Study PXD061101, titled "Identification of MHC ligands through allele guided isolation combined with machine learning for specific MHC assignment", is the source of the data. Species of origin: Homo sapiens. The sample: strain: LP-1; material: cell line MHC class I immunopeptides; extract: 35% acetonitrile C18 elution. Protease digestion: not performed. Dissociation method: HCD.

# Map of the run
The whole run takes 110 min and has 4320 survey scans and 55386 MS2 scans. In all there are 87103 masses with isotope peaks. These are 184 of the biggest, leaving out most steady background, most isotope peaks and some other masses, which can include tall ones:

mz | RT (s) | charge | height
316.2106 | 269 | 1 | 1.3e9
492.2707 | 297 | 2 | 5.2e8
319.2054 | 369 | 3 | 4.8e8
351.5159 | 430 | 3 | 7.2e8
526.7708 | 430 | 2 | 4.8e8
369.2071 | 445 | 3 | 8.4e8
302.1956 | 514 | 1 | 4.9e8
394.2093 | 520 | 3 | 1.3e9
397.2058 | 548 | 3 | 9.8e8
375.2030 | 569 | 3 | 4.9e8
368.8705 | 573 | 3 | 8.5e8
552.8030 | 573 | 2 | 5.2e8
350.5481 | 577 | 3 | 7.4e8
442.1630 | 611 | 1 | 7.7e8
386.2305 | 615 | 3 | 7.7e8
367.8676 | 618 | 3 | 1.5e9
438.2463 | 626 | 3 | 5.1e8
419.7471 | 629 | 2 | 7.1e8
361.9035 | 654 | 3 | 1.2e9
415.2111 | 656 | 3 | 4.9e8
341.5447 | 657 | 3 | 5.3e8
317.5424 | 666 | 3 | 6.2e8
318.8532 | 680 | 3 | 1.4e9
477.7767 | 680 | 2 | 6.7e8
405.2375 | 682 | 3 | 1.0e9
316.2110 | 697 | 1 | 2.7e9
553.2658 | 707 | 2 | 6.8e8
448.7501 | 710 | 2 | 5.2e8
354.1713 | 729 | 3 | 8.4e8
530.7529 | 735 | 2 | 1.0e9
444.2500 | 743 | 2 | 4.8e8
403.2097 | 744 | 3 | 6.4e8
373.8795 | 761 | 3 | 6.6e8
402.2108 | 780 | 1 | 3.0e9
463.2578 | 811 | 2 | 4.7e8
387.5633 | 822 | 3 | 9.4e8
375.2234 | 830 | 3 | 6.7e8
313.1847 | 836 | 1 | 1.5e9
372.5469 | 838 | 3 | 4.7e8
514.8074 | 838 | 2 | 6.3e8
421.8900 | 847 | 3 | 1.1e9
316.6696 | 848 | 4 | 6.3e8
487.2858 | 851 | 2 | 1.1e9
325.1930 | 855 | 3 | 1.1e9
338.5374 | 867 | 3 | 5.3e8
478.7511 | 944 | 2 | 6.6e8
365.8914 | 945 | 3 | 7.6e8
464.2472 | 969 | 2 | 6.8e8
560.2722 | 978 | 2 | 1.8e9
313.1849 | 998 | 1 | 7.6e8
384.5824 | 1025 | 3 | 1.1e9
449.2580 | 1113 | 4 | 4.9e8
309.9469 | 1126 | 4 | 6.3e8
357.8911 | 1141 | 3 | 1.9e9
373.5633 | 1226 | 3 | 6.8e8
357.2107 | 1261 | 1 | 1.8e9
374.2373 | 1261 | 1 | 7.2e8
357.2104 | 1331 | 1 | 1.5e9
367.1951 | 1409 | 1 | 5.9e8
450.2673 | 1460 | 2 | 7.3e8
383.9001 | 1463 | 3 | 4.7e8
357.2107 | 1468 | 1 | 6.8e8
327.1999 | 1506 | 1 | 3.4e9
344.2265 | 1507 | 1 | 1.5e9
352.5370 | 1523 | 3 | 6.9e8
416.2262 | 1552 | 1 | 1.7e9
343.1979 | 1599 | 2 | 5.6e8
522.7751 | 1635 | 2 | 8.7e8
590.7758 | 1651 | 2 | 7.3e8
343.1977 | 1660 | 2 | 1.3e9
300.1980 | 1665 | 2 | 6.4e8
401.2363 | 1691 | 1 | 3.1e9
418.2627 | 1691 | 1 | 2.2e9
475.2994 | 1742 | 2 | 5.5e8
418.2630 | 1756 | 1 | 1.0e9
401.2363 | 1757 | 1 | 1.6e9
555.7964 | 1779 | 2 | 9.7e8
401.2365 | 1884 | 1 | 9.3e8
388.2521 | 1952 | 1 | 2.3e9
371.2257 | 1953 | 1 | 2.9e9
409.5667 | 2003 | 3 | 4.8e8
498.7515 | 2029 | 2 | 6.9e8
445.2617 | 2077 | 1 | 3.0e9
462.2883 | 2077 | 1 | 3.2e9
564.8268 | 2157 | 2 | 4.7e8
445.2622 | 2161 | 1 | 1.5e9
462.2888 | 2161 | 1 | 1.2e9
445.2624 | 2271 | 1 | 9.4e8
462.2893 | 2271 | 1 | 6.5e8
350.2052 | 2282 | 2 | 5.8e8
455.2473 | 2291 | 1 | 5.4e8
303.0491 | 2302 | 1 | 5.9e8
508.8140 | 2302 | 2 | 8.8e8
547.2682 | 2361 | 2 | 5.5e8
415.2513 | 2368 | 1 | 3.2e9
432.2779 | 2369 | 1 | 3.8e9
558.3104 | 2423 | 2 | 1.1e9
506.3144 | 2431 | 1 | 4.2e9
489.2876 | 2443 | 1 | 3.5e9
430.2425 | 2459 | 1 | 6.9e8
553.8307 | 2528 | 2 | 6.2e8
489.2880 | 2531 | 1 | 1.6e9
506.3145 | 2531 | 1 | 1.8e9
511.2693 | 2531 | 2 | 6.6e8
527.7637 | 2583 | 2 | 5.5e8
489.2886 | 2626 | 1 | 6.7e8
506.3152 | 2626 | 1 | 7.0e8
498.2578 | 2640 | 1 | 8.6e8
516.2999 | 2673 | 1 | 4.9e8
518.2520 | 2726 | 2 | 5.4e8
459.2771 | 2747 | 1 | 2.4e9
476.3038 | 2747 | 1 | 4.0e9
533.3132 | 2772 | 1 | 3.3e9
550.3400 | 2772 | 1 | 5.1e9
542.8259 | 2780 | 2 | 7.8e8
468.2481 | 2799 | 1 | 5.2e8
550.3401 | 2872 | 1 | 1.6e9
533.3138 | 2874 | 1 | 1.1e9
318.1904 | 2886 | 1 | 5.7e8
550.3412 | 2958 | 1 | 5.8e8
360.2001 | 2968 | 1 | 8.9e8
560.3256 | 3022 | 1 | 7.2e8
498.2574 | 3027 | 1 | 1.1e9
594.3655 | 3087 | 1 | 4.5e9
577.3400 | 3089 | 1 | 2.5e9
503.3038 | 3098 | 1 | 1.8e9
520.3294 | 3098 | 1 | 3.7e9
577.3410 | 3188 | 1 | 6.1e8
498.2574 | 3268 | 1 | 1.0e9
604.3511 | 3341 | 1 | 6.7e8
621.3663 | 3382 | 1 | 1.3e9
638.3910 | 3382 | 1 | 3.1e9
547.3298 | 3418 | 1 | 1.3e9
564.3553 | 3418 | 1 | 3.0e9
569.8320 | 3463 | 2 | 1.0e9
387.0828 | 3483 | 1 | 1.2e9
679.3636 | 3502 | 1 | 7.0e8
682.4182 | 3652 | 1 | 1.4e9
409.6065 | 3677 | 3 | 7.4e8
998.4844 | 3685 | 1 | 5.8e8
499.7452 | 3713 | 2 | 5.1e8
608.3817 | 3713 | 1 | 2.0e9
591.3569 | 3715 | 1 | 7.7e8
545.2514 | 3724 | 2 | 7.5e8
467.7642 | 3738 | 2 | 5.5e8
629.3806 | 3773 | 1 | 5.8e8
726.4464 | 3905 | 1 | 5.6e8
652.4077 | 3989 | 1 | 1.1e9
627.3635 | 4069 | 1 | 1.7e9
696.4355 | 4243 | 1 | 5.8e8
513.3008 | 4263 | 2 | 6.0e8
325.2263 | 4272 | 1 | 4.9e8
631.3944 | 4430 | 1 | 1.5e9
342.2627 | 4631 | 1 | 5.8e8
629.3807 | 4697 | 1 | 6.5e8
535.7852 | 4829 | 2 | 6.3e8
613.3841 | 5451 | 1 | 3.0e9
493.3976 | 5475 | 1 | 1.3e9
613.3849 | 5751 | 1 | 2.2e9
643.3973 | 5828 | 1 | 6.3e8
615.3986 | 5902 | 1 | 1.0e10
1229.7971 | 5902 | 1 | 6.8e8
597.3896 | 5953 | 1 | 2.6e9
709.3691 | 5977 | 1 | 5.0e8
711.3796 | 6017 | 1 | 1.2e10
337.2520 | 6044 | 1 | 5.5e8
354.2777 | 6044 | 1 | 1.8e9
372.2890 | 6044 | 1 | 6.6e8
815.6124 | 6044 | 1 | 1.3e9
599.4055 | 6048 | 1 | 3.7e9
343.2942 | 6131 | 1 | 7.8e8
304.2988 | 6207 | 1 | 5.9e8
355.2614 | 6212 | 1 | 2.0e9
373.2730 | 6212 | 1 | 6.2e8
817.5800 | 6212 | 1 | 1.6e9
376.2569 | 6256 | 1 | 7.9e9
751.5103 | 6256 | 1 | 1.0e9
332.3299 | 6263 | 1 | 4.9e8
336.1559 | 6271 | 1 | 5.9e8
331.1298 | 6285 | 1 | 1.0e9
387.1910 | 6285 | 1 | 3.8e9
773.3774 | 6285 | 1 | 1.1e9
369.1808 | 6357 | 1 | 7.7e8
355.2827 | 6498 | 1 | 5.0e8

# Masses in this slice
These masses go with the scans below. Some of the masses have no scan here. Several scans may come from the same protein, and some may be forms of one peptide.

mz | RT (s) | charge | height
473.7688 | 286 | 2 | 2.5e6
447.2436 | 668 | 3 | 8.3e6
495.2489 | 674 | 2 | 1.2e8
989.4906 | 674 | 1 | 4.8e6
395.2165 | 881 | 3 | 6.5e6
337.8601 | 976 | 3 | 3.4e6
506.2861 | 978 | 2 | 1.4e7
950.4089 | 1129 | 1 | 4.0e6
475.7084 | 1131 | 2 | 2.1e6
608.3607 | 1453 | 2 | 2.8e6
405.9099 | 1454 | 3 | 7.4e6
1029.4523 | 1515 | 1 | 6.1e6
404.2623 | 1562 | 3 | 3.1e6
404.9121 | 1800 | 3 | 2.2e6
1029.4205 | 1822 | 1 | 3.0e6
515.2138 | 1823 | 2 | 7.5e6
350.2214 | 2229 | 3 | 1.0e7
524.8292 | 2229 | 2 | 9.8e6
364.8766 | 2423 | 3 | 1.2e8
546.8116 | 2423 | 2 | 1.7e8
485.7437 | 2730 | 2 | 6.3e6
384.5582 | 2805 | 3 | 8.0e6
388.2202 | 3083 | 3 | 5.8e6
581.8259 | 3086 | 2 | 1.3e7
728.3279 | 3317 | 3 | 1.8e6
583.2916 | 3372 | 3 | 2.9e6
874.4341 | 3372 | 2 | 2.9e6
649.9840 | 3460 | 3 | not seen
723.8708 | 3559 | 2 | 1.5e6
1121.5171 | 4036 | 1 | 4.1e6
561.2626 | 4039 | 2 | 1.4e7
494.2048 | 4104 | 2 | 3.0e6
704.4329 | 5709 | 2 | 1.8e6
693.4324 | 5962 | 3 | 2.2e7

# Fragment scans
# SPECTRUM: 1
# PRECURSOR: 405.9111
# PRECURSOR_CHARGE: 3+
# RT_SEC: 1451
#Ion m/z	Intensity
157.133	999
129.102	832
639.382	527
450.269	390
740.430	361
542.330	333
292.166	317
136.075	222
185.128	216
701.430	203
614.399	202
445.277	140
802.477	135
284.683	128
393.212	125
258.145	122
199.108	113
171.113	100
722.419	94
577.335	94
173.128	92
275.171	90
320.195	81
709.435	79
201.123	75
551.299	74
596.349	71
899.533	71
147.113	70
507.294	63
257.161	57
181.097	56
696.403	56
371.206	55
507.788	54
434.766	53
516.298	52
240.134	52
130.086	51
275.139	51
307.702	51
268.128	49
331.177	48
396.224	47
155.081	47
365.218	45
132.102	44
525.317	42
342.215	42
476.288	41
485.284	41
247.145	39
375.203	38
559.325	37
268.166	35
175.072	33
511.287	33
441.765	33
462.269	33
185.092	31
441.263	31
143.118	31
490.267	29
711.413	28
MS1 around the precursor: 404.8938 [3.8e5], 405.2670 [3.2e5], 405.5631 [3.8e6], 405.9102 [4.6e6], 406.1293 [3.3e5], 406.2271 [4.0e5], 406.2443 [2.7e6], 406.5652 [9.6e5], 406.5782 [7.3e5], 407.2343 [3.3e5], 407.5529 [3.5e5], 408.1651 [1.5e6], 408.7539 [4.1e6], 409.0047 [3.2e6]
Matched peaks:
129.102 y1-H2O
130.086 y1-NH3
136.075 imm Y
143.118 GI-CO internal
147.113 y1
155.081 PG internal
157.133 a2
171.113 GI internal
181.097 TP-H2O internal
185.128 b2
199.108 TP internal
257.161 y2-H2O
258.145 y2-NH3
268.166 PGI internal
275.171 y2
292.166 YK internal
320.195 y6 2+
365.218 PPGI internal
375.203 YKT-H2O internal
393.212 YKT internal
396.224 PGIQ internal
434.766 y8 2+
445.277 y4
462.269 b9-H2O 2+
476.288 b4
490.267 YKTP internal
507.294 y9-H2O 2+
507.788 y9-NH3 2+
516.298 y9 2+
542.330 y5
559.325 b5-H2O
577.335 b5
639.382 y6
722.419 y7-H2O
740.430 y7
Proposed sequence: AIYKTPPGIQK, 90%
From: BCL-6 corepressor (BCOR, Q6W2J9)

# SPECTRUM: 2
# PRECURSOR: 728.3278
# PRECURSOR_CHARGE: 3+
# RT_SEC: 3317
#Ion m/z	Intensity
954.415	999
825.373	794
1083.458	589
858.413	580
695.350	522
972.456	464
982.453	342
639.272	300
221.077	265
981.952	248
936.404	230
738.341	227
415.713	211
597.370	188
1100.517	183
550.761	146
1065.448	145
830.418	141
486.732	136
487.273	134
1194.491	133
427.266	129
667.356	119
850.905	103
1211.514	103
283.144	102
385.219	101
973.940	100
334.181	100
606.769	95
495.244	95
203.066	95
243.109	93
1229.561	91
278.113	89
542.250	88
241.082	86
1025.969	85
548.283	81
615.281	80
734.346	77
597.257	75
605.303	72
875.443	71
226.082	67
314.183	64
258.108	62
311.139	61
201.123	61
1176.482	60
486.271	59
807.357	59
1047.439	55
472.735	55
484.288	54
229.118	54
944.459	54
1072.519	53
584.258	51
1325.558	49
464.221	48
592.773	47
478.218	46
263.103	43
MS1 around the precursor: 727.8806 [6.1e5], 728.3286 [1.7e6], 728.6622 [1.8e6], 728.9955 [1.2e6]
Matched peaks:
201.123 a2
203.066 y2-H2O
221.077 y2
229.118 b2
243.109 NQ internal
258.108 QE internal
263.103 FD internal
278.113 YN internal
283.144 YF-CO internal
311.139 YF internal
385.219 b3
478.218 b7-NH3 2+
486.732 b7 2+
542.250 b8-NH3 2+
548.283 b4
550.761 b8 2+
597.257 y10-H2O 2+
606.769 b9-NH3 2+
615.281 b9 2+
639.272 y5
667.356 a5
695.350 b5
738.341 y6
807.357 y7-H2O
825.373 y7
830.418 a6
850.905 b13 2+
858.413 b6
936.404 y8-H2O
944.459 a7
954.415 y8
972.456 b7
981.952 b15 2+
982.453 b15 2+ isotope
1065.448 y9-H2O
1072.519 a8
1083.458 y9
1100.517 b8
1194.491 y10-NH3
1211.514 y10
1229.561 b9
1325.558 y11
Proposed sequence: LDRYFYNQEESVRFDSD, 99%
From: HLA class II histocompatibility antigen, DRB1 beta chain (HLA-DRB1, P01911)

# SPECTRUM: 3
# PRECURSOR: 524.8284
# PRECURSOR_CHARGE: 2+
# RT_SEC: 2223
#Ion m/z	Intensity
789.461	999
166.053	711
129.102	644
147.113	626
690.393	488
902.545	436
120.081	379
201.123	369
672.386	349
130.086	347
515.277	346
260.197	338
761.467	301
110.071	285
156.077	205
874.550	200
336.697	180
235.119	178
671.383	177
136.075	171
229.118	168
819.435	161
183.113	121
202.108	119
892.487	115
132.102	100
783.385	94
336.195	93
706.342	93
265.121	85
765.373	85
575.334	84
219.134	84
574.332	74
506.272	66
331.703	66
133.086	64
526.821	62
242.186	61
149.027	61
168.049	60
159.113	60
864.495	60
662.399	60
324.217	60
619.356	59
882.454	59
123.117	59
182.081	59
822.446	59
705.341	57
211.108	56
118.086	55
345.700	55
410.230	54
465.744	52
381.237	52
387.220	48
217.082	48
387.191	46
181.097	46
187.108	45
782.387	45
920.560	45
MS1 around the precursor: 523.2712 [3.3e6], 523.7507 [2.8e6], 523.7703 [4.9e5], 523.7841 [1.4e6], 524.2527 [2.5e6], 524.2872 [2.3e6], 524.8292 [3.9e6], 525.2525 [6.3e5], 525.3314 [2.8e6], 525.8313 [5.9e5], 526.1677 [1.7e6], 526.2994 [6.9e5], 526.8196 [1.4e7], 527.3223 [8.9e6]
Matched peaks:
129.102 y1-H2O
130.086 y1-NH3
136.075 imm Y
147.113 y1
159.113 a2
187.108 b2
242.186 y2-H2O
260.197 y2
336.697 b6-H2O 2+
345.700 b6 2+
506.272 b4
619.356 b5
662.399 a6
672.386 b6-H2O
690.393 b6
761.467 a7
789.461 b7
874.550 a8
902.545 b8
Proposed sequence: SVRYIAVLK, 99%
From: ER membrane protein complex subunit 1 (EMC1, Q8N766)

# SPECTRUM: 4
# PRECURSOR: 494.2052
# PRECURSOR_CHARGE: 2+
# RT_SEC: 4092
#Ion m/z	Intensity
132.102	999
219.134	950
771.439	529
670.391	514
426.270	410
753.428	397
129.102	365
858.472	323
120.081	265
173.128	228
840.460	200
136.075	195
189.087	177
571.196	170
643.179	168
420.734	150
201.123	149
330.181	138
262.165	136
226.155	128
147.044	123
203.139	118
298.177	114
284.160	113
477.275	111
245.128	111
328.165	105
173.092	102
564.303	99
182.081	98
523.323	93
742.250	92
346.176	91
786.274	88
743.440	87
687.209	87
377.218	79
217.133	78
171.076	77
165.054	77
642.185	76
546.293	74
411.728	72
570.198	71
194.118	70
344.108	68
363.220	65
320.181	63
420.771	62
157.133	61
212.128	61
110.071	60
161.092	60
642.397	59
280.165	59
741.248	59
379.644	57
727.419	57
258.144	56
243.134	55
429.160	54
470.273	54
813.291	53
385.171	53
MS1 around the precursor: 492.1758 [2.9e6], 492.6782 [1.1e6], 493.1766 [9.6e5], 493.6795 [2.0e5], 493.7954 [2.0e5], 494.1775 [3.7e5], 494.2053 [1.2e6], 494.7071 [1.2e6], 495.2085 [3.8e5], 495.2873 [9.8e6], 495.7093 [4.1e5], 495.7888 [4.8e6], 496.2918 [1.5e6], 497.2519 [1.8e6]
Matched peaks: -
Proposed sequence: not identified

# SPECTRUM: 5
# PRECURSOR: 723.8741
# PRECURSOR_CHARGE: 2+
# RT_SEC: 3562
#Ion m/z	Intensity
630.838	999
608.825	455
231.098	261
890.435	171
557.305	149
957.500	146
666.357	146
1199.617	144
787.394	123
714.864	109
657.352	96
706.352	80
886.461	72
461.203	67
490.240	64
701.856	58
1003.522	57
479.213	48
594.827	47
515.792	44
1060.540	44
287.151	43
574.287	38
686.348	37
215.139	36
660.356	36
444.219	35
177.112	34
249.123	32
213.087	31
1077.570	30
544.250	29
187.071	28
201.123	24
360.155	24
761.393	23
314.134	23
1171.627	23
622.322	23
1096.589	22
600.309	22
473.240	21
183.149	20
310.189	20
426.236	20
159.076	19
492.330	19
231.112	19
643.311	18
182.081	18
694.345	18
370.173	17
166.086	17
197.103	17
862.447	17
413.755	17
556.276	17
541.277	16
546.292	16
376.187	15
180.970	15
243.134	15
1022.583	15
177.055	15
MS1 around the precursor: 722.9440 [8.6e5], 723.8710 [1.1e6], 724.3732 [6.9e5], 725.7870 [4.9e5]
Matched peaks:
159.076 a2
187.071 b2
201.123 VT internal
213.087 y2-H2O
215.139 EL-CO internal
231.098 y2
243.134 EL internal
370.173 y3-NH3
444.219 y4
490.240 b4
544.250 b5-NH3
557.305 y5
600.309 b11-NH3 2+
608.825 b11 2+
622.322 y11-NH3 2+
630.838 y11 2+
657.352 b12 2+
686.348 y6
714.864 parent-H2O 2+
761.393 b7
787.394 y7
862.447 a8
886.461 y8
890.435 b8
957.500 y9
1003.522 b9
1060.540 b10
1199.617 b11-NH3
Proposed sequence: GEFRAVTELGRPD, 90%
From: HLA class II histocompatibility antigen, DRB1 beta chain (HLA-DRB1, P01911)

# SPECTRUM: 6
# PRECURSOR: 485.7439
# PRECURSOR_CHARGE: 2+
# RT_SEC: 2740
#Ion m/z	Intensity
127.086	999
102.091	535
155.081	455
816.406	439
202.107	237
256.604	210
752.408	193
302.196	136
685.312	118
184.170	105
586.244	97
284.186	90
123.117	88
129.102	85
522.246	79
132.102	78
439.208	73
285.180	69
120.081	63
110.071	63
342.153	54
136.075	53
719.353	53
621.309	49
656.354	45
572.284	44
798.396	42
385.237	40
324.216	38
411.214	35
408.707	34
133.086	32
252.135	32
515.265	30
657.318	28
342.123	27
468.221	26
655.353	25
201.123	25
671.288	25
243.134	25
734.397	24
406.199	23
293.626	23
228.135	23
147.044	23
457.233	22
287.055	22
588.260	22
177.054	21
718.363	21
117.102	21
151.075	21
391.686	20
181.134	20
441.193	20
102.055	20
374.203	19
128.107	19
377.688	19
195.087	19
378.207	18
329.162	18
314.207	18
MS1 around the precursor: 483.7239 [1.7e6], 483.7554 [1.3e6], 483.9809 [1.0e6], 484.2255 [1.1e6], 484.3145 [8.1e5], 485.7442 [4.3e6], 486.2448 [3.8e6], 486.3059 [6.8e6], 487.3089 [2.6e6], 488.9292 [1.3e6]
Matched peaks:
110.071 imm H
120.081 imm F
127.086 a2
132.102 y1
155.081 b2
195.087 GH internal
252.135 b3
314.207 y3-CH4SO
342.123 GHM(ox) internal
342.153 FGH internal
378.207 y3
408.707 y7 2+
439.208 PFGH internal
441.193 GHM(ox)V internal
457.233 y8 2+
515.265 y4
572.284 y5
586.244 PFGHM(ox) internal
655.353 y6-CH4SO
685.312 PFGHM(ox)V internal
719.353 y6
752.408 y7-CH4SO
816.406 y7
Proposed sequence: GPPFGHM(ox)VL, 99%
From: Protein O-mannosyl-transferase 1 (POMT1, Q9Y6A1)

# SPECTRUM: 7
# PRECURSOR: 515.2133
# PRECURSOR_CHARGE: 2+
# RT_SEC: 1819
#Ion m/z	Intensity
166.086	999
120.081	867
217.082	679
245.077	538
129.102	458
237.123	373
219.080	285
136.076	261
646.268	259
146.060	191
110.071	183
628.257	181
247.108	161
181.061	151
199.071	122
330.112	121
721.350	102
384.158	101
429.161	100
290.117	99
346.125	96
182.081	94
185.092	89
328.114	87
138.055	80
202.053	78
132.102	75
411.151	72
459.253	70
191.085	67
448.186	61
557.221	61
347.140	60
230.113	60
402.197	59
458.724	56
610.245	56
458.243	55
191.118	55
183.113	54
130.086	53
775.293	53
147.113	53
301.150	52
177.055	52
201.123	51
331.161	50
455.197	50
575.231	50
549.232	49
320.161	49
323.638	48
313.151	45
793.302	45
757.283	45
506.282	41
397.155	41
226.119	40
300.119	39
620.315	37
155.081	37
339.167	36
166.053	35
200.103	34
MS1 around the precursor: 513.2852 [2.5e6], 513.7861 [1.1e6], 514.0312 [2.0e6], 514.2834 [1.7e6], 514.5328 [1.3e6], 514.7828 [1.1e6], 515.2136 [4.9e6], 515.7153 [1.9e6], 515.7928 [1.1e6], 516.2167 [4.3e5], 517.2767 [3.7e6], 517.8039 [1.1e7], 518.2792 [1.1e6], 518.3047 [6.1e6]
Matched peaks:
120.081 imm F
166.086 y1
191.085 AM(ox)-CO internal
200.103 QA internal
217.082 a2
219.080 AM(ox) internal
230.113 TQ internal
237.123 y2
245.077 b2
290.117 AM(ox)A internal
301.150 TQA internal
313.151 TTQ-H2O internal
320.161 y3-CH4SO
328.114 b3-H2O
331.161 TTQ internal
346.125 b3
347.140 QAM(ox) internal
384.158 y3
402.197 TTQA internal
429.161 b4-H2O
448.186 TQAM(ox) internal
455.197 y4
557.221 b5-H2O
575.231 b5
628.257 b6-H2O
646.268 b6
721.350 y7-CH4SO
775.293 b7-H2O
793.302 b7
Proposed sequence: DETTQAM(ox)AF, 99%
From: Splicing factor U2AF 65 kDa subunit (U2AF2, P26368)

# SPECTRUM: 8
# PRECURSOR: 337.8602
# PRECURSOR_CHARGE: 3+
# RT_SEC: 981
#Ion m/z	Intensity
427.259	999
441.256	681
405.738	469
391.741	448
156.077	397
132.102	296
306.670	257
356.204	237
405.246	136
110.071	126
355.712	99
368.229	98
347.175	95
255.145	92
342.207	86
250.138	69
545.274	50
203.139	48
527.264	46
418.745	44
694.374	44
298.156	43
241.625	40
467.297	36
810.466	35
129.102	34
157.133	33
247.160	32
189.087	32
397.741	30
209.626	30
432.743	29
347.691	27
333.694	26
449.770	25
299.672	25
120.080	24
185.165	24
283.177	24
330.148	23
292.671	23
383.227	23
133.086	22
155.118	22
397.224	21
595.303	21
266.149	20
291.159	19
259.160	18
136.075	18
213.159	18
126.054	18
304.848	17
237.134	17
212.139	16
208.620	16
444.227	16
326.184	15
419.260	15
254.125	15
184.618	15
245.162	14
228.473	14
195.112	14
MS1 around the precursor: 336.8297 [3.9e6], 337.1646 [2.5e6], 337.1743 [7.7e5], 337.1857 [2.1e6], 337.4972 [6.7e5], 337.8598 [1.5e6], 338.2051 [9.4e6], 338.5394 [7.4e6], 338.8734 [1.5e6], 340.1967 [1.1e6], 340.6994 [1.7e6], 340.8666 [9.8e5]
Matched peaks:
110.071 imm H
156.077 y1
184.618 y3 2+
212.139 b2-CH4SO
237.134 y2-H2O
255.145 y2
283.177 b3-CH4SO
330.148 b3-NH3
347.175 b3
368.229 y3
444.227 b4
467.297 y4
527.264 b5-H2O
545.274 b5
Proposed sequence: KM(ox)APTVLVH, 99%
From: BCL-6 corepressor (BCOR, Q6W2J9)

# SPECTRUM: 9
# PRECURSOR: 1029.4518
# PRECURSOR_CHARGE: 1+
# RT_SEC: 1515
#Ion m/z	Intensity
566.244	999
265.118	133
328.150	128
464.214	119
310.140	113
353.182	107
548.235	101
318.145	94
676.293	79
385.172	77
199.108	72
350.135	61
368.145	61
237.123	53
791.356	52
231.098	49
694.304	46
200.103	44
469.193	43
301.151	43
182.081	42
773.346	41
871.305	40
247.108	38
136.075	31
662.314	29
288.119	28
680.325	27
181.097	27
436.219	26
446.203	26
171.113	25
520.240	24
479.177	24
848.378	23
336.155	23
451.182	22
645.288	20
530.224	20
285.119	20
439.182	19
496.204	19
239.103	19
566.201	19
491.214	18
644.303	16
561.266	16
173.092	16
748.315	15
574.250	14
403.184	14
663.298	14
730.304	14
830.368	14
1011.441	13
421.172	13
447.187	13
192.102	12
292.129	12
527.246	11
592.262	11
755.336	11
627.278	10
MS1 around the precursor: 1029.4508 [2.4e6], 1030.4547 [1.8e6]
Matched peaks:
136.075 imm Y
182.081 y1
265.118 a2
292.129 y2-H2O
310.140 y2
350.135 b3
451.182 a4
479.177 b4
662.314 y6-H2O
663.298 y6-NH3
680.325 y6
830.368 b8-H2O
848.378 b8
1011.441 parent-H2O
Proposed sequence: EYGEAVAQY, 90%; or TIQFDGEGY, 10%
The evidence is split between these peptides.
From: Vinexin (SORBS3, O60504)

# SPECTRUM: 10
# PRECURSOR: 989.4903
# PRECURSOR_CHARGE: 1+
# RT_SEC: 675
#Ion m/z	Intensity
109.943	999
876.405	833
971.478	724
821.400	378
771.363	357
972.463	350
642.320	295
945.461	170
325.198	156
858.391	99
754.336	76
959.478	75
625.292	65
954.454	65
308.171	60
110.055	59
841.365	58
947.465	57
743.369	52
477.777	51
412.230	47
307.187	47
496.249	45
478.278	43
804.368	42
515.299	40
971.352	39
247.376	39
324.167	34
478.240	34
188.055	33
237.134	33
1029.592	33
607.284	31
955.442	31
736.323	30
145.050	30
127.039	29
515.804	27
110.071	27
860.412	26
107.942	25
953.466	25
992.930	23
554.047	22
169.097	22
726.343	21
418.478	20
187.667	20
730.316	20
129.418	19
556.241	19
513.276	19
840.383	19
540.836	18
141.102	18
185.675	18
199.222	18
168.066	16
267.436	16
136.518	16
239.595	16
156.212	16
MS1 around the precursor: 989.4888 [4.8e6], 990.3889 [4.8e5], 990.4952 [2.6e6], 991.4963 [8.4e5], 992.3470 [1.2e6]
Matched peaks:
141.102 a2
169.097 b2
325.198 b3
412.230 b4
496.249 b5-NH3
513.276 b5
625.292 b6-NH3
642.320 b6
743.369 a7
754.336 b7-NH3
771.363 b7
804.368 y7-NH3
821.400 y7
840.383 b8-H2O
841.365 b8-NH3
858.391 b8
971.478 parent-H2O
972.463 parent-NH3
Proposed sequence: APRSTEESL, 99%
From: Oxidation resistance protein 1 (OXR1, Q8N573)

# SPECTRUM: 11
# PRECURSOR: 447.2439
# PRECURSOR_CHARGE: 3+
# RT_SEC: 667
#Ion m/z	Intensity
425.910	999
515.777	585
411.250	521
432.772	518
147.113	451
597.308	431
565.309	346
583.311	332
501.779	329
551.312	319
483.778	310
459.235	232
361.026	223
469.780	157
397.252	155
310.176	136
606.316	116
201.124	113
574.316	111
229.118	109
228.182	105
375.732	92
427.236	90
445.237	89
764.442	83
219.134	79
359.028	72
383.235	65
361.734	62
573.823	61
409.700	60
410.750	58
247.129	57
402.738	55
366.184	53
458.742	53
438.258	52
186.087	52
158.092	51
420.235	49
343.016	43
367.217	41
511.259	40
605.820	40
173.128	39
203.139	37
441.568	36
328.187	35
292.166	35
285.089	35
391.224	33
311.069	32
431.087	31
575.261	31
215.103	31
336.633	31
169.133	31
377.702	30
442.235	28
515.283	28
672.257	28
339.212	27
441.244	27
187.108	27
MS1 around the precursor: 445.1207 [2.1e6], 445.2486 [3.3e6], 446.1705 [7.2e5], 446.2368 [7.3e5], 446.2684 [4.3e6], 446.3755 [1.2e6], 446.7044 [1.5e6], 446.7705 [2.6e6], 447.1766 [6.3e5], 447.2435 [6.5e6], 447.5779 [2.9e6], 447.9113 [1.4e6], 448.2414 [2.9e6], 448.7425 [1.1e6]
Matched peaks:
147.113 y1
228.182 a2
292.166 y2-H2O
310.176 y2
339.212 b3-CH4SO
366.184 b6 2+
383.235 y6 2+
409.700 b7 2+
425.910 parent-CH4SO 3+
441.244 parent-H2O 3+
441.568 parent-NH3 3+
459.235 b8 2+
511.259 b5-CH4SO
515.777 b9 2+
575.261 b5
583.311 y10-H2O 2+
597.308 b10 2+
Proposed sequence: RVM(ox)GDRSVLYK, 99%
From: ER membrane protein complex subunit 1 (EMC1, Q8N766)

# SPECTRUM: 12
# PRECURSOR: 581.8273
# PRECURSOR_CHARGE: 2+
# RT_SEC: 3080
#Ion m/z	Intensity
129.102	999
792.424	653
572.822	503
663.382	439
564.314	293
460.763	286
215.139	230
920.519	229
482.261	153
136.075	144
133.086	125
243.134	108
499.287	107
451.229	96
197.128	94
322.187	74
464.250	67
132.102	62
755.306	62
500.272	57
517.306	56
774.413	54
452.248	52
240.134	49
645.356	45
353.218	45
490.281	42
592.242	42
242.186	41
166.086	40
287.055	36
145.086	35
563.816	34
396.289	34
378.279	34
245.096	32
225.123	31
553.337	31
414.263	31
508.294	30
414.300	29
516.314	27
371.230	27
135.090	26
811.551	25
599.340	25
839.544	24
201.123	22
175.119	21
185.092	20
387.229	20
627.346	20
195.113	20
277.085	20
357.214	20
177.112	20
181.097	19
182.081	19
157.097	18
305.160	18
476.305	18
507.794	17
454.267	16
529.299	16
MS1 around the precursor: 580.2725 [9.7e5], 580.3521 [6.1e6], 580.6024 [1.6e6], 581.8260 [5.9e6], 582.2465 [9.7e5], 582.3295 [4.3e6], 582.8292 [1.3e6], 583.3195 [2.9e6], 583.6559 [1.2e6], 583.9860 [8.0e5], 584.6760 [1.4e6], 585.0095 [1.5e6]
Matched peaks:
166.086 y1
215.139 a2
225.123 b2-H2O
242.186 LK internal
243.134 b2
305.160 y2-NH3
322.187 y2
353.218 b3-H2O
357.214 KEV internal
371.230 b3
451.229 y3
452.248 y7-NH3 2+
460.763 y7 2+
482.261 b4-H2O
490.281 b8-H2O 2+
499.287 b8 2+
500.272 b4
517.306 y8 2+
564.314 y4
572.822 parent-H2O 2+
599.340 b5
663.382 y5
774.413 y6-H2O
792.424 y6
920.519 y7
Proposed sequence: ELKEVIERF, 99%
From: Histone-lysine N-methyltransferase KMT5B (KMT5B, Q4FZB7)

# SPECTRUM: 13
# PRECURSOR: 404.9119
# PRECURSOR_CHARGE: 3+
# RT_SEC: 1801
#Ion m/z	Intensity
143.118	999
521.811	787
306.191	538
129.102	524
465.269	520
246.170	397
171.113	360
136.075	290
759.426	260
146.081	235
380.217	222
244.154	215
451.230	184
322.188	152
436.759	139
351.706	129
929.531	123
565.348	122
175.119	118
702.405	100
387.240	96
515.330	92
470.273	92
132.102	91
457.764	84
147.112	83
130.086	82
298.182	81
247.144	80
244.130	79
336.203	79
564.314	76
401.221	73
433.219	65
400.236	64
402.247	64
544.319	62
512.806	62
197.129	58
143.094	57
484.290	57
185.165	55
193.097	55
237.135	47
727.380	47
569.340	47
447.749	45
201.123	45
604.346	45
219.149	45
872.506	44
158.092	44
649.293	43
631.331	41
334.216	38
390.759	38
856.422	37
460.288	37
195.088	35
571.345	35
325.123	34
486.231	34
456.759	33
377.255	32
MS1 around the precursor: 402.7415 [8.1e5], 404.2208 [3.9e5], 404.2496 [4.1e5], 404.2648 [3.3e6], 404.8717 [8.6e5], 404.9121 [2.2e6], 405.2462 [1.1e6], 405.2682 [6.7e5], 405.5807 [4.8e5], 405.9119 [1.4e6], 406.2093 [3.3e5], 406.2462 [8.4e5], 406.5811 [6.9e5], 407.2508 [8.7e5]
Matched peaks:
129.102 y1-H2O
130.086 y1-NH3
136.075 imm Y
143.118 a2
147.112 y1
171.113 b2
195.088 GH internal
237.135 HV internal
351.706 y5 2+
380.217 y6 2+
436.759 y7 2+
456.759 y8-NH3 2+
465.269 y8 2+
521.811 y9 2+
565.348 y4
571.345 y10 2+
702.405 y5
759.426 y6
872.506 y7
929.531 y8
Proposed sequence: AVLGLGHVRYK, 99%
From: DnaJ homolog subfamily C member 2 (DNAJC2, Q99543)

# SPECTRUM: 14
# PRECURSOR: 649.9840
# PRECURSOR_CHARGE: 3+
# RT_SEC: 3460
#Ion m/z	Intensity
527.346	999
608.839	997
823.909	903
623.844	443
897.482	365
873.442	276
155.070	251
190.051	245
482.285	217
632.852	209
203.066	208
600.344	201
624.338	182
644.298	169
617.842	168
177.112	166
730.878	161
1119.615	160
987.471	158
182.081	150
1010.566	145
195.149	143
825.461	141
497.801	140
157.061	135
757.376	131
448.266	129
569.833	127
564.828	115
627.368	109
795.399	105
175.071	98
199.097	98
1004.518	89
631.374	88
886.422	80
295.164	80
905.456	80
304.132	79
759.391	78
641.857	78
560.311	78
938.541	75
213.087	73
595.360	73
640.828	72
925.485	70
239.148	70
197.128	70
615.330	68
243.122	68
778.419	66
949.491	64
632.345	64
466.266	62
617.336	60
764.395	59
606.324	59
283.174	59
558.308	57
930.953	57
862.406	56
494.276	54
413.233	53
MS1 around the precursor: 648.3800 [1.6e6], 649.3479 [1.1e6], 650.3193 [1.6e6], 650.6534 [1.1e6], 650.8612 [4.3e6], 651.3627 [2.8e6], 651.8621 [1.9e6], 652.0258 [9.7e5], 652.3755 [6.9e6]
Matched peaks:
175.071 a2
203.066 b2
644.298 y6
730.878 y13 2+
757.376 y7
759.391 b14 2+
795.399 y14 2+
823.909 y15 2+
862.406 b8
873.442 y16 2+
886.422 y8
930.953 y17 2+
987.471 y9
Proposed sequence: SDVGEFRAVTELGRPDAE, 99%
From: HLA class II histocompatibility antigen, DRB1 beta chain (HLA-DRB1, P01911)

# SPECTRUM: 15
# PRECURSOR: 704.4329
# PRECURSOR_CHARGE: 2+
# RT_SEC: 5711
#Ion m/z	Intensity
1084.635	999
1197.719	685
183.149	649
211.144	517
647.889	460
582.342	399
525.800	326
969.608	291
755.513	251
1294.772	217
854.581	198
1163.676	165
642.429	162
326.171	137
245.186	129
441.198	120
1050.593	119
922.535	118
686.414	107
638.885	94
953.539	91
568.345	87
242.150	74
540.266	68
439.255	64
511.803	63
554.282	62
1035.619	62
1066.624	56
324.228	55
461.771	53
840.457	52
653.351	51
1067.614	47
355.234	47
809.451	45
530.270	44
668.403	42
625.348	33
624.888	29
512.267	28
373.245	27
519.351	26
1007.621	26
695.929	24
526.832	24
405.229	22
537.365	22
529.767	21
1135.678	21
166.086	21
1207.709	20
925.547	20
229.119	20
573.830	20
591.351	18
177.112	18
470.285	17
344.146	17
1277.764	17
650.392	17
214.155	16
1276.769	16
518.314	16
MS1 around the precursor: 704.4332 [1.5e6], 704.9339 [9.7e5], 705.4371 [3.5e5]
Matched peaks:
183.149 a2
211.144 b2
214.155 IQ-CO internal
229.119 ID internal
242.150 IQ internal
245.186 y2
324.228 b3
326.171 PID internal
344.146 IDD internal
355.234 y3-H2O
373.245 y3
439.255 b4
441.198 PIDD internal
461.771 b8 2+
518.314 b9 2+
540.266 PIDDV internal
554.282 b5
573.830 b10-NH3 2+
582.342 b10 2+
638.885 b11 2+
642.429 y5
647.889 y11 2+
653.351 b6
755.513 y6
854.581 y7
922.535 b8
969.608 y8
1007.621 a9
1035.619 b9
1066.624 y9-H2O
1067.614 y9-NH3
1084.635 y9
1135.678 a10
1163.676 b10
1197.719 y10
1276.769 b11
1277.764 b11 isotope
1294.772 y11
Proposed sequence: LPIDDVLRIQLL, 99%
From: Protein cereblon (CRBN, Q96SW2)

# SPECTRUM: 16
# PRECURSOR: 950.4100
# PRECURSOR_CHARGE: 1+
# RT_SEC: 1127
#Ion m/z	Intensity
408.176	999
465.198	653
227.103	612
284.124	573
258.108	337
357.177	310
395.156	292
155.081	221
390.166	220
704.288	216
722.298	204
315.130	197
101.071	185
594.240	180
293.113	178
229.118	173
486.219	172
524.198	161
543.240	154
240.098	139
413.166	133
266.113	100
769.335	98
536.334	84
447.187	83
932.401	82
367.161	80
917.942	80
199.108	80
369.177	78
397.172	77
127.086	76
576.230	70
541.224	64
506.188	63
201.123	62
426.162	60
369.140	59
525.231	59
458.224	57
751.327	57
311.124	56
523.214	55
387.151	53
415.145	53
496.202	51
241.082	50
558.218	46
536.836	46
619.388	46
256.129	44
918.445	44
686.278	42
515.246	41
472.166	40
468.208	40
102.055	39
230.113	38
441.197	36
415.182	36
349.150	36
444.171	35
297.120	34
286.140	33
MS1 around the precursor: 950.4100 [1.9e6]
Matched peaks:
101.071 imm Q
102.055 imm E
127.086 GP-CO internal
155.081 GP internal
199.108 PE-CO internal
201.123 a2
227.103 PE internal
229.118 b2
230.113 EQ-CO internal
240.098 EQ-H2O internal
258.108 EQ internal
266.113 EGP-H2O internal
284.124 EGP internal
293.113 y2-H2O
297.120 QEG-H2O internal
311.124 y2
315.130 QEG internal
357.177 b3
369.140 EQE-H2O internal
387.151 EQE internal
390.166 y3-H2O
408.176 y3
413.166 EGPE internal
444.171 EQEG internal
447.187 y4-H2O
458.224 a4
465.198 y4
468.208 b4-H2O
486.219 b4
515.246 a5
525.231 b5-H2O
543.240 b5
576.230 y5-H2O
594.240 y5
704.288 y6-H2O
722.298 y6
751.327 b7-H2O
769.335 b7
932.401 parent-H2O
Proposed sequence: VEQEGPEY, 99%
From: HLA class I histocompatibility antigen, C alpha chain (HLA-C, P10321) (or a close relative)

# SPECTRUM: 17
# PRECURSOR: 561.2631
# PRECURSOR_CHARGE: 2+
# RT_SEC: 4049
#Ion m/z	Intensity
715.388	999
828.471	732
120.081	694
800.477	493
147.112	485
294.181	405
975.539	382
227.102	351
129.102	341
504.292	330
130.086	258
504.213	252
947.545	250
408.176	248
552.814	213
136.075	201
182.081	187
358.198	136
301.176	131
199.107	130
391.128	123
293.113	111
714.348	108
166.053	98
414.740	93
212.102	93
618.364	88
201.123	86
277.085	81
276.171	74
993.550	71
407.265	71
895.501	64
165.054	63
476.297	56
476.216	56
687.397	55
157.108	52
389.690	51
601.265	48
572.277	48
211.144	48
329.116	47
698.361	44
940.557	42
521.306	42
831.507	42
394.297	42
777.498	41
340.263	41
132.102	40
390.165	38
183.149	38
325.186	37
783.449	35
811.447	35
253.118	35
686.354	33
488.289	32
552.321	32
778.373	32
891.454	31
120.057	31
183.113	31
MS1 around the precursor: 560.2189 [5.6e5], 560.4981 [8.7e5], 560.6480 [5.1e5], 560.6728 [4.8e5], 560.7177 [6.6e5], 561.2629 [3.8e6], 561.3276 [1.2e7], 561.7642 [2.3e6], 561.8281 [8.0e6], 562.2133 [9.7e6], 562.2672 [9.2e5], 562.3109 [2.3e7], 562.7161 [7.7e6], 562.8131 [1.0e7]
Matched peaks:
136.075 imm Y
182.081 y1
277.085 b2
293.113 y2-H2O
390.165 y3-H2O
391.128 b3
408.176 y3
476.216 a4
504.213 b4
601.265 b5
686.354 a6
714.348 b6
Proposed sequence: M(ox)ENLPLPEY, 90%
From: Lysine-specific demethylase 3B (KDM3B, Q7LBC6)

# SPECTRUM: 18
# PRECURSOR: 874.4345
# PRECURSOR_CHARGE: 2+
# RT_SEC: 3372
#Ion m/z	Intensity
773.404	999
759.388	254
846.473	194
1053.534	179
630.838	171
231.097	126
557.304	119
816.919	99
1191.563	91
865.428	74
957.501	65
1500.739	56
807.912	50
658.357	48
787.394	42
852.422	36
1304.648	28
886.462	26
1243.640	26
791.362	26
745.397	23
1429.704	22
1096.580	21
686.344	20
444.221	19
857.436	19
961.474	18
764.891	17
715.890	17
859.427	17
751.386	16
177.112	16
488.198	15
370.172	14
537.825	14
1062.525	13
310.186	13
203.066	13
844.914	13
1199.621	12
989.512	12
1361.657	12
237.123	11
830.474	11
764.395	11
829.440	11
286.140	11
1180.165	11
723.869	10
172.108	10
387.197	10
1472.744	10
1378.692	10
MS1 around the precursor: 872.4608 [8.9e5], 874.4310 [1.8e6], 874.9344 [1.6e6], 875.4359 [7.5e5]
Relative to scan 14, the neutral mass is about 200.08 Da lighter. Shared peaks include that scan's b2 and b14 2+. Moved by the same mass, divided by the ion's charge: that scan's y6 to 444.221 (y4 here), y7 to 557.304 (y5 here), y8 to 686.344 (y6 here), y9 to 787.394 (y7 here), y13 2+ to 630.838 (y11 2+ here).
Matched peaks:
203.066 b2
231.097 y2
286.140 VGE internal
370.172 y3-NH3
387.197 y3
444.221 y4
488.198 b5
557.304 y5
630.838 y11 2+
686.344 y6
723.869 y13 2+
759.388 b14 2+
764.395 y14-H2O 2+
764.891 y14-NH3 2+
773.404 y14 2+
787.394 y7
791.362 b7
807.912 b15 2+
865.428 parent-H2O 2+
886.462 y8
957.501 y9
961.474 b9
1062.525 b10
1096.580 y10-NH3
1191.563 b11
1243.640 y11-NH3
1304.648 b12
1361.657 b13
1429.704 y13-NH3
1500.739 b14-NH3
Proposed sequence: SDVGEFRAVTELGRPD, 99%
From: HLA class II histocompatibility antigen, DRB1 beta chain (HLA-DRB1, P01911)

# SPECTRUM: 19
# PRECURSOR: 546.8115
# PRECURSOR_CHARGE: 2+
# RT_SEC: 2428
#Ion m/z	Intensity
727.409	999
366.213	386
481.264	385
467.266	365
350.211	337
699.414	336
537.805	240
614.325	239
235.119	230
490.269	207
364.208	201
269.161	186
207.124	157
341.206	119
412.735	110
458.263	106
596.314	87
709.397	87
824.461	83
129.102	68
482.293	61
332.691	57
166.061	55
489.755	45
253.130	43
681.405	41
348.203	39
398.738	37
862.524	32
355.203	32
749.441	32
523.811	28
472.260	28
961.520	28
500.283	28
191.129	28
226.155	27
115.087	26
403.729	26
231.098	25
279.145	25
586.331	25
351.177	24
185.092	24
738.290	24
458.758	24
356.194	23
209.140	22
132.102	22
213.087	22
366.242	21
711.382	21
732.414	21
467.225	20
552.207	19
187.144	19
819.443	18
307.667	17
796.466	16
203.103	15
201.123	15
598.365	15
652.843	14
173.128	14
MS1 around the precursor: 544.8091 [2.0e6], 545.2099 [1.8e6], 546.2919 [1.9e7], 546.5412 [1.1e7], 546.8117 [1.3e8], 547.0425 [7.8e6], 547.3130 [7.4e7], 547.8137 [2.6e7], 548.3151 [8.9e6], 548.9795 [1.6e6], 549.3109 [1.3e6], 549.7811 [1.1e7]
Matched peaks:
132.102 y1
203.103 a2
207.124 PH-CO internal
213.087 b2-H2O
231.098 b2
235.119 PH internal
269.161 y2
307.667 b5 2+
348.203 y3-H2O
355.203 b6-H2O 2+
364.208 b6 2+
366.213 y3
403.729 b7-H2O 2+
412.735 b7 2+
472.260 b8-H2O 2+
481.264 b8 2+
482.293 y8 2+
500.283 b4
537.805 parent-H2O 2+
586.331 a5
596.314 b5-H2O
614.325 b5
699.414 a6
709.397 b6-H2O
727.409 b6
732.414 y6-NH3
749.441 y6
796.466 a7
824.461 b7
862.524 y7
961.520 b8
Proposed sequence: ETIRNIPHL, 99%
From: HAUS augmin-like complex subunit 2 (HAUS2, Q9NVX0)

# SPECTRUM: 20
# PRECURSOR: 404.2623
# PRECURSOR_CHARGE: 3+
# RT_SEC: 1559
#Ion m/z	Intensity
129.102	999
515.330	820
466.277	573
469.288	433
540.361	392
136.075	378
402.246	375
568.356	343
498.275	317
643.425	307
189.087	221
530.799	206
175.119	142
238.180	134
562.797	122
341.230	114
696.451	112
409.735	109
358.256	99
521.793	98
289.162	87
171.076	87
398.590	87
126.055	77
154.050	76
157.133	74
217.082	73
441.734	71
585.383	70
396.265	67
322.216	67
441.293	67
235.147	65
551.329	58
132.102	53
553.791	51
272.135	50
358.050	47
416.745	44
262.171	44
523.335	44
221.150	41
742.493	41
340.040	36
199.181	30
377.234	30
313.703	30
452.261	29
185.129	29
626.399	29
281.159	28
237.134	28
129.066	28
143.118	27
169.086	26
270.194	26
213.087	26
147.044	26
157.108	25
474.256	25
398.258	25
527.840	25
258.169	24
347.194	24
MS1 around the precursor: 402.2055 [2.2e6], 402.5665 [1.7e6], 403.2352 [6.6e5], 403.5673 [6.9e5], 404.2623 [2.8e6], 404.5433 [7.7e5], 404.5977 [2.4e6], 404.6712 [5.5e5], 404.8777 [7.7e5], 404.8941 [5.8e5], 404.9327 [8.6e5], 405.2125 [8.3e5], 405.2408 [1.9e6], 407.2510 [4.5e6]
Matched peaks:
157.108 y1-H2O
157.133 LA-CO internal
175.119 y1
185.129 LA internal
235.147 b4 2+
258.169 y4 2+
270.194 b2
272.135 y2-NH3
289.162 y2
313.703 y5-NH3 2+
322.216 y5 2+
341.230 b3
396.265 b7-H2O 2+
398.258 parent-H2O 3+
398.590 parent-NH3 3+
402.246 y3
441.293 a4
452.261 b4-NH3
469.288 b4
515.330 y4
527.840 y9 2+
540.361 a5
551.329 b5-NH3
568.356 b5
626.399 y5-NH3
643.425 y5
696.451 b6
742.493 y6
Proposed sequence: RLAQVKLLNR, 99%
From: ER membrane protein complex subunit 1 (EMC1, Q8N766)

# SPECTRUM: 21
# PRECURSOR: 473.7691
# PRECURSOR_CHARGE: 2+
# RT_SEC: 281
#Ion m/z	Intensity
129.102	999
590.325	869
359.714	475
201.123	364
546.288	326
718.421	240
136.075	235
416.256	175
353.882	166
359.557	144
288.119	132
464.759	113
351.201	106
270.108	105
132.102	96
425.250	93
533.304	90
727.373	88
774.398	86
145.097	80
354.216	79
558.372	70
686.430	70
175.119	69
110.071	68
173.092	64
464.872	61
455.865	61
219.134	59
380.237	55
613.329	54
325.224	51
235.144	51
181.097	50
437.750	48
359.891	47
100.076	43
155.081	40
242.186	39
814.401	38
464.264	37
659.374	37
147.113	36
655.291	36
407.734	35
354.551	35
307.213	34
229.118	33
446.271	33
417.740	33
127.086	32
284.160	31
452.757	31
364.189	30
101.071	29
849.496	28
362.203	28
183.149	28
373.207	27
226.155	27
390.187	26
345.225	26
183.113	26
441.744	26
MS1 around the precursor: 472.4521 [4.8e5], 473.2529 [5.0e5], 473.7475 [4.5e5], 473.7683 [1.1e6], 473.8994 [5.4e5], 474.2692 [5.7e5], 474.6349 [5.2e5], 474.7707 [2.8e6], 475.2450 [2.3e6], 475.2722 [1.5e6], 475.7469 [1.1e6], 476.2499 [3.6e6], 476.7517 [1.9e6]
Matched peaks:
175.119 y1
201.123 a2
229.118 b2
345.225 y3
359.714 y7 2+
416.256 y8 2+
446.271 y4
533.304 y5
590.325 y6
718.421 y7
Proposed sequence: DLKGSTVAR, 99%
From: Phosphatidylinositol 5-phosphate 4-kinase type-2 alpha (PIP4K2A, P48426) (or a close relative)
Likely co-fragmented peptide: KPVSSNNSL/2 at m/z 473.25, with y1 132.102, y2 219.134, b2 226.155, b3 325.224, b6 613.329, b7 727.373, b8 814.401

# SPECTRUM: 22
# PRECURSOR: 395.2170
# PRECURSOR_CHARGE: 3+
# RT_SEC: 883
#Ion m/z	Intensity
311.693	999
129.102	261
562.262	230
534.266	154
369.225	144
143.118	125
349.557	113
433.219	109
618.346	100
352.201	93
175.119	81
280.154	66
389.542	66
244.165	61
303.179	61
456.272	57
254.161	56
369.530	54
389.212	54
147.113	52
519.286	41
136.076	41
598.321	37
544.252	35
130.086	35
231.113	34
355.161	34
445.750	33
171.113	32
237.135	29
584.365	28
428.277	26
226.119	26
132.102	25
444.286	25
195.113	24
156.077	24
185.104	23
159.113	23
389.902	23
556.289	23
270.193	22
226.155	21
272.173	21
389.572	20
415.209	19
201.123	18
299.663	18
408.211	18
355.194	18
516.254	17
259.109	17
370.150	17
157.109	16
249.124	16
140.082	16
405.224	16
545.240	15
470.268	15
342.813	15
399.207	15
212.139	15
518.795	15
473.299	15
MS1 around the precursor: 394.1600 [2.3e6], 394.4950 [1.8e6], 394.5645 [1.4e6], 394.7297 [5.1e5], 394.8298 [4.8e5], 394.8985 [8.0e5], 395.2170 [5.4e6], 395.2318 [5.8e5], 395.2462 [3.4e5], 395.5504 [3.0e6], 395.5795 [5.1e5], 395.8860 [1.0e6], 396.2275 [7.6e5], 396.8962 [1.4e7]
Matched peaks:
157.109 y1-H2O
175.119 y1
195.113 PP internal
249.124 a2
254.161 y2-H2O
259.109 b2-H2O
272.173 y2
303.179 y5-NH3 2+
311.693 y5 2+
352.201 y3-NH3
369.225 y3
389.212 parent-H2O 3+
389.542 parent-NH3 3+
399.207 b6-H2O 2+
405.224 a3
408.211 b6 2+
415.209 b3-H2O
433.219 b3
445.750 y7-NH3 2+
518.795 y8-H2O 2+
519.286 y8-NH3 2+
534.266 a4
544.252 b4-H2O
545.240 b4-NH3
562.262 b4
Proposed sequence: EFREPRPPR, 99%
From: Zinc finger CCHC domain-containing protein 3 (ZCCHC3, Q9NUD5)

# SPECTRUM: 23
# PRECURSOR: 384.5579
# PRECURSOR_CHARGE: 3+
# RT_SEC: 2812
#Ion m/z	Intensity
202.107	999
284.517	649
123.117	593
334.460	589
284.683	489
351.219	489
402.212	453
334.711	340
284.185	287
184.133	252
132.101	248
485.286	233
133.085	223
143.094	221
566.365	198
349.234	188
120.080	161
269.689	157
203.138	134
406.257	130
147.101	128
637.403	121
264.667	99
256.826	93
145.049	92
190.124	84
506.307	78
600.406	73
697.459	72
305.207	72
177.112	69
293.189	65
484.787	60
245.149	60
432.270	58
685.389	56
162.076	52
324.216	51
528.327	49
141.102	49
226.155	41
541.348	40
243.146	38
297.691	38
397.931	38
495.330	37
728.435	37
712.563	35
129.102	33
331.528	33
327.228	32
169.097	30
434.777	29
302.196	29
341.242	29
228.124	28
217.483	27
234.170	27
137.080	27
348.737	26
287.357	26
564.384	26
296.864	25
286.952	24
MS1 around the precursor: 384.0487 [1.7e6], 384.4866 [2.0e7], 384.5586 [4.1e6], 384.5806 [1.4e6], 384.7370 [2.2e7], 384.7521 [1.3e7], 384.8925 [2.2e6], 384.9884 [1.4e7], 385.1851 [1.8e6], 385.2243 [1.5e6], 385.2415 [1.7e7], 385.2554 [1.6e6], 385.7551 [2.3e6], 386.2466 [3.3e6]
Matched peaks: -
Proposed sequence: unidentified

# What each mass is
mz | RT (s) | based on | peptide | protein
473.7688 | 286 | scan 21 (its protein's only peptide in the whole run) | DLKGSTVAR | PIP4K2A (or a close relative) (rests on one peptide)
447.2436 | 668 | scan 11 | RVM(ox)GDRSVLYK | EMC1
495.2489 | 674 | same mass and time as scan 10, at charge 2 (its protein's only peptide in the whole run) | APRSTEESL | OXR1 (rests on one peptide)
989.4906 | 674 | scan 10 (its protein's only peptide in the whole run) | APRSTEESL | OXR1 (rests on one peptide)
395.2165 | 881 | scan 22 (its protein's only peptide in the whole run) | EFREPRPPR | ZCCHC3 (rests on one peptide)
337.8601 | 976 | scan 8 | KM(ox)APTVLVH | BCOR
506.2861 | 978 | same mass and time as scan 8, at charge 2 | KM(ox)APTVLVH | BCOR
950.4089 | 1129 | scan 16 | VEQEGPEY | HLA-C (or a close relative)
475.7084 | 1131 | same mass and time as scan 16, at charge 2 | VEQEGPEY | HLA-C (or a close relative)
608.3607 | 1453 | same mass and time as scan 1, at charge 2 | AIYKTPPGIQK | BCOR
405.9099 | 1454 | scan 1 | AIYKTPPGIQK | BCOR
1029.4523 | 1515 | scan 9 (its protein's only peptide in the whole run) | EYGEAVAQY | SORBS3 (rests on one peptide)
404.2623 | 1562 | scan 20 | RLAQVKLLNR | EMC1
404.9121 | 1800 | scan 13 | AVLGLGHVRYK | DNAJC2
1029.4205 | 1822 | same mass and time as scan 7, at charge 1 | DETTQAM(ox)AF | U2AF2
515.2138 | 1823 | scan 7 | DETTQAM(ox)AF | U2AF2
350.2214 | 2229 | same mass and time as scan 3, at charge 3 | SVRYIAVLK | EMC1
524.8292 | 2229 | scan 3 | SVRYIAVLK | EMC1
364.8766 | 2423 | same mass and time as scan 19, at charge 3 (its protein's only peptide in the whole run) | ETIRNIPHL | HAUS2 (rests on one peptide)
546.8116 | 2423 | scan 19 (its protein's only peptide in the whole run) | ETIRNIPHL | HAUS2 (rests on one peptide)
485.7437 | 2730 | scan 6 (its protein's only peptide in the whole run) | GPPFGHM(ox)VL | POMT1 (rests on one peptide)
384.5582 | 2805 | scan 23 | unknown | -
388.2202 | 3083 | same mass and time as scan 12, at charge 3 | ELKEVIERF | KMT5B
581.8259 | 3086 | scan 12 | ELKEVIERF | KMT5B
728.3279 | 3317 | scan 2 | LDRYFYNQEESVRFDSD | HLA-DRB1
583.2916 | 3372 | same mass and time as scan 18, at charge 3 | SDVGEFRAVTELGRPD | HLA-DRB1
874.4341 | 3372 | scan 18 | SDVGEFRAVTELGRPD | HLA-DRB1
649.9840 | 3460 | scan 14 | SDVGEFRAVTELGRPDAE | HLA-DRB1
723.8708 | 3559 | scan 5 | GEFRAVTELGRPD | HLA-DRB1
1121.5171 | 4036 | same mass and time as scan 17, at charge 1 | M(ox)ENLPLPEY | KDM3B
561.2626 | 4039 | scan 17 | M(ox)ENLPLPEY | KDM3B
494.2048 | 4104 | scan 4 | unknown | -
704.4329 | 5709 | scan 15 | LPIDDVLRIQLL | CRBN
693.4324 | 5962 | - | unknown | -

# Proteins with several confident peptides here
- Scans 1 and 8: 2 peptides of BCL-6 corepressor (BCOR, Q6W2J9). These scans cover residues 147-157 and 460-468 of its 1755 residues.
- Scans 2, 5, 14 and 18: 4 peptides of HLA class II histocompatibility antigen, DRB1 beta chain (HLA-DRB1, P01911). These scans cover residues 56-88 of its 266 residues.
- Scans 3, 11 and 20: 3 peptides of ER membrane protein complex subunit 1 (EMC1, Q8N766). These scans cover residues 139-147, 724-734 and 981-990 of its 993 residues.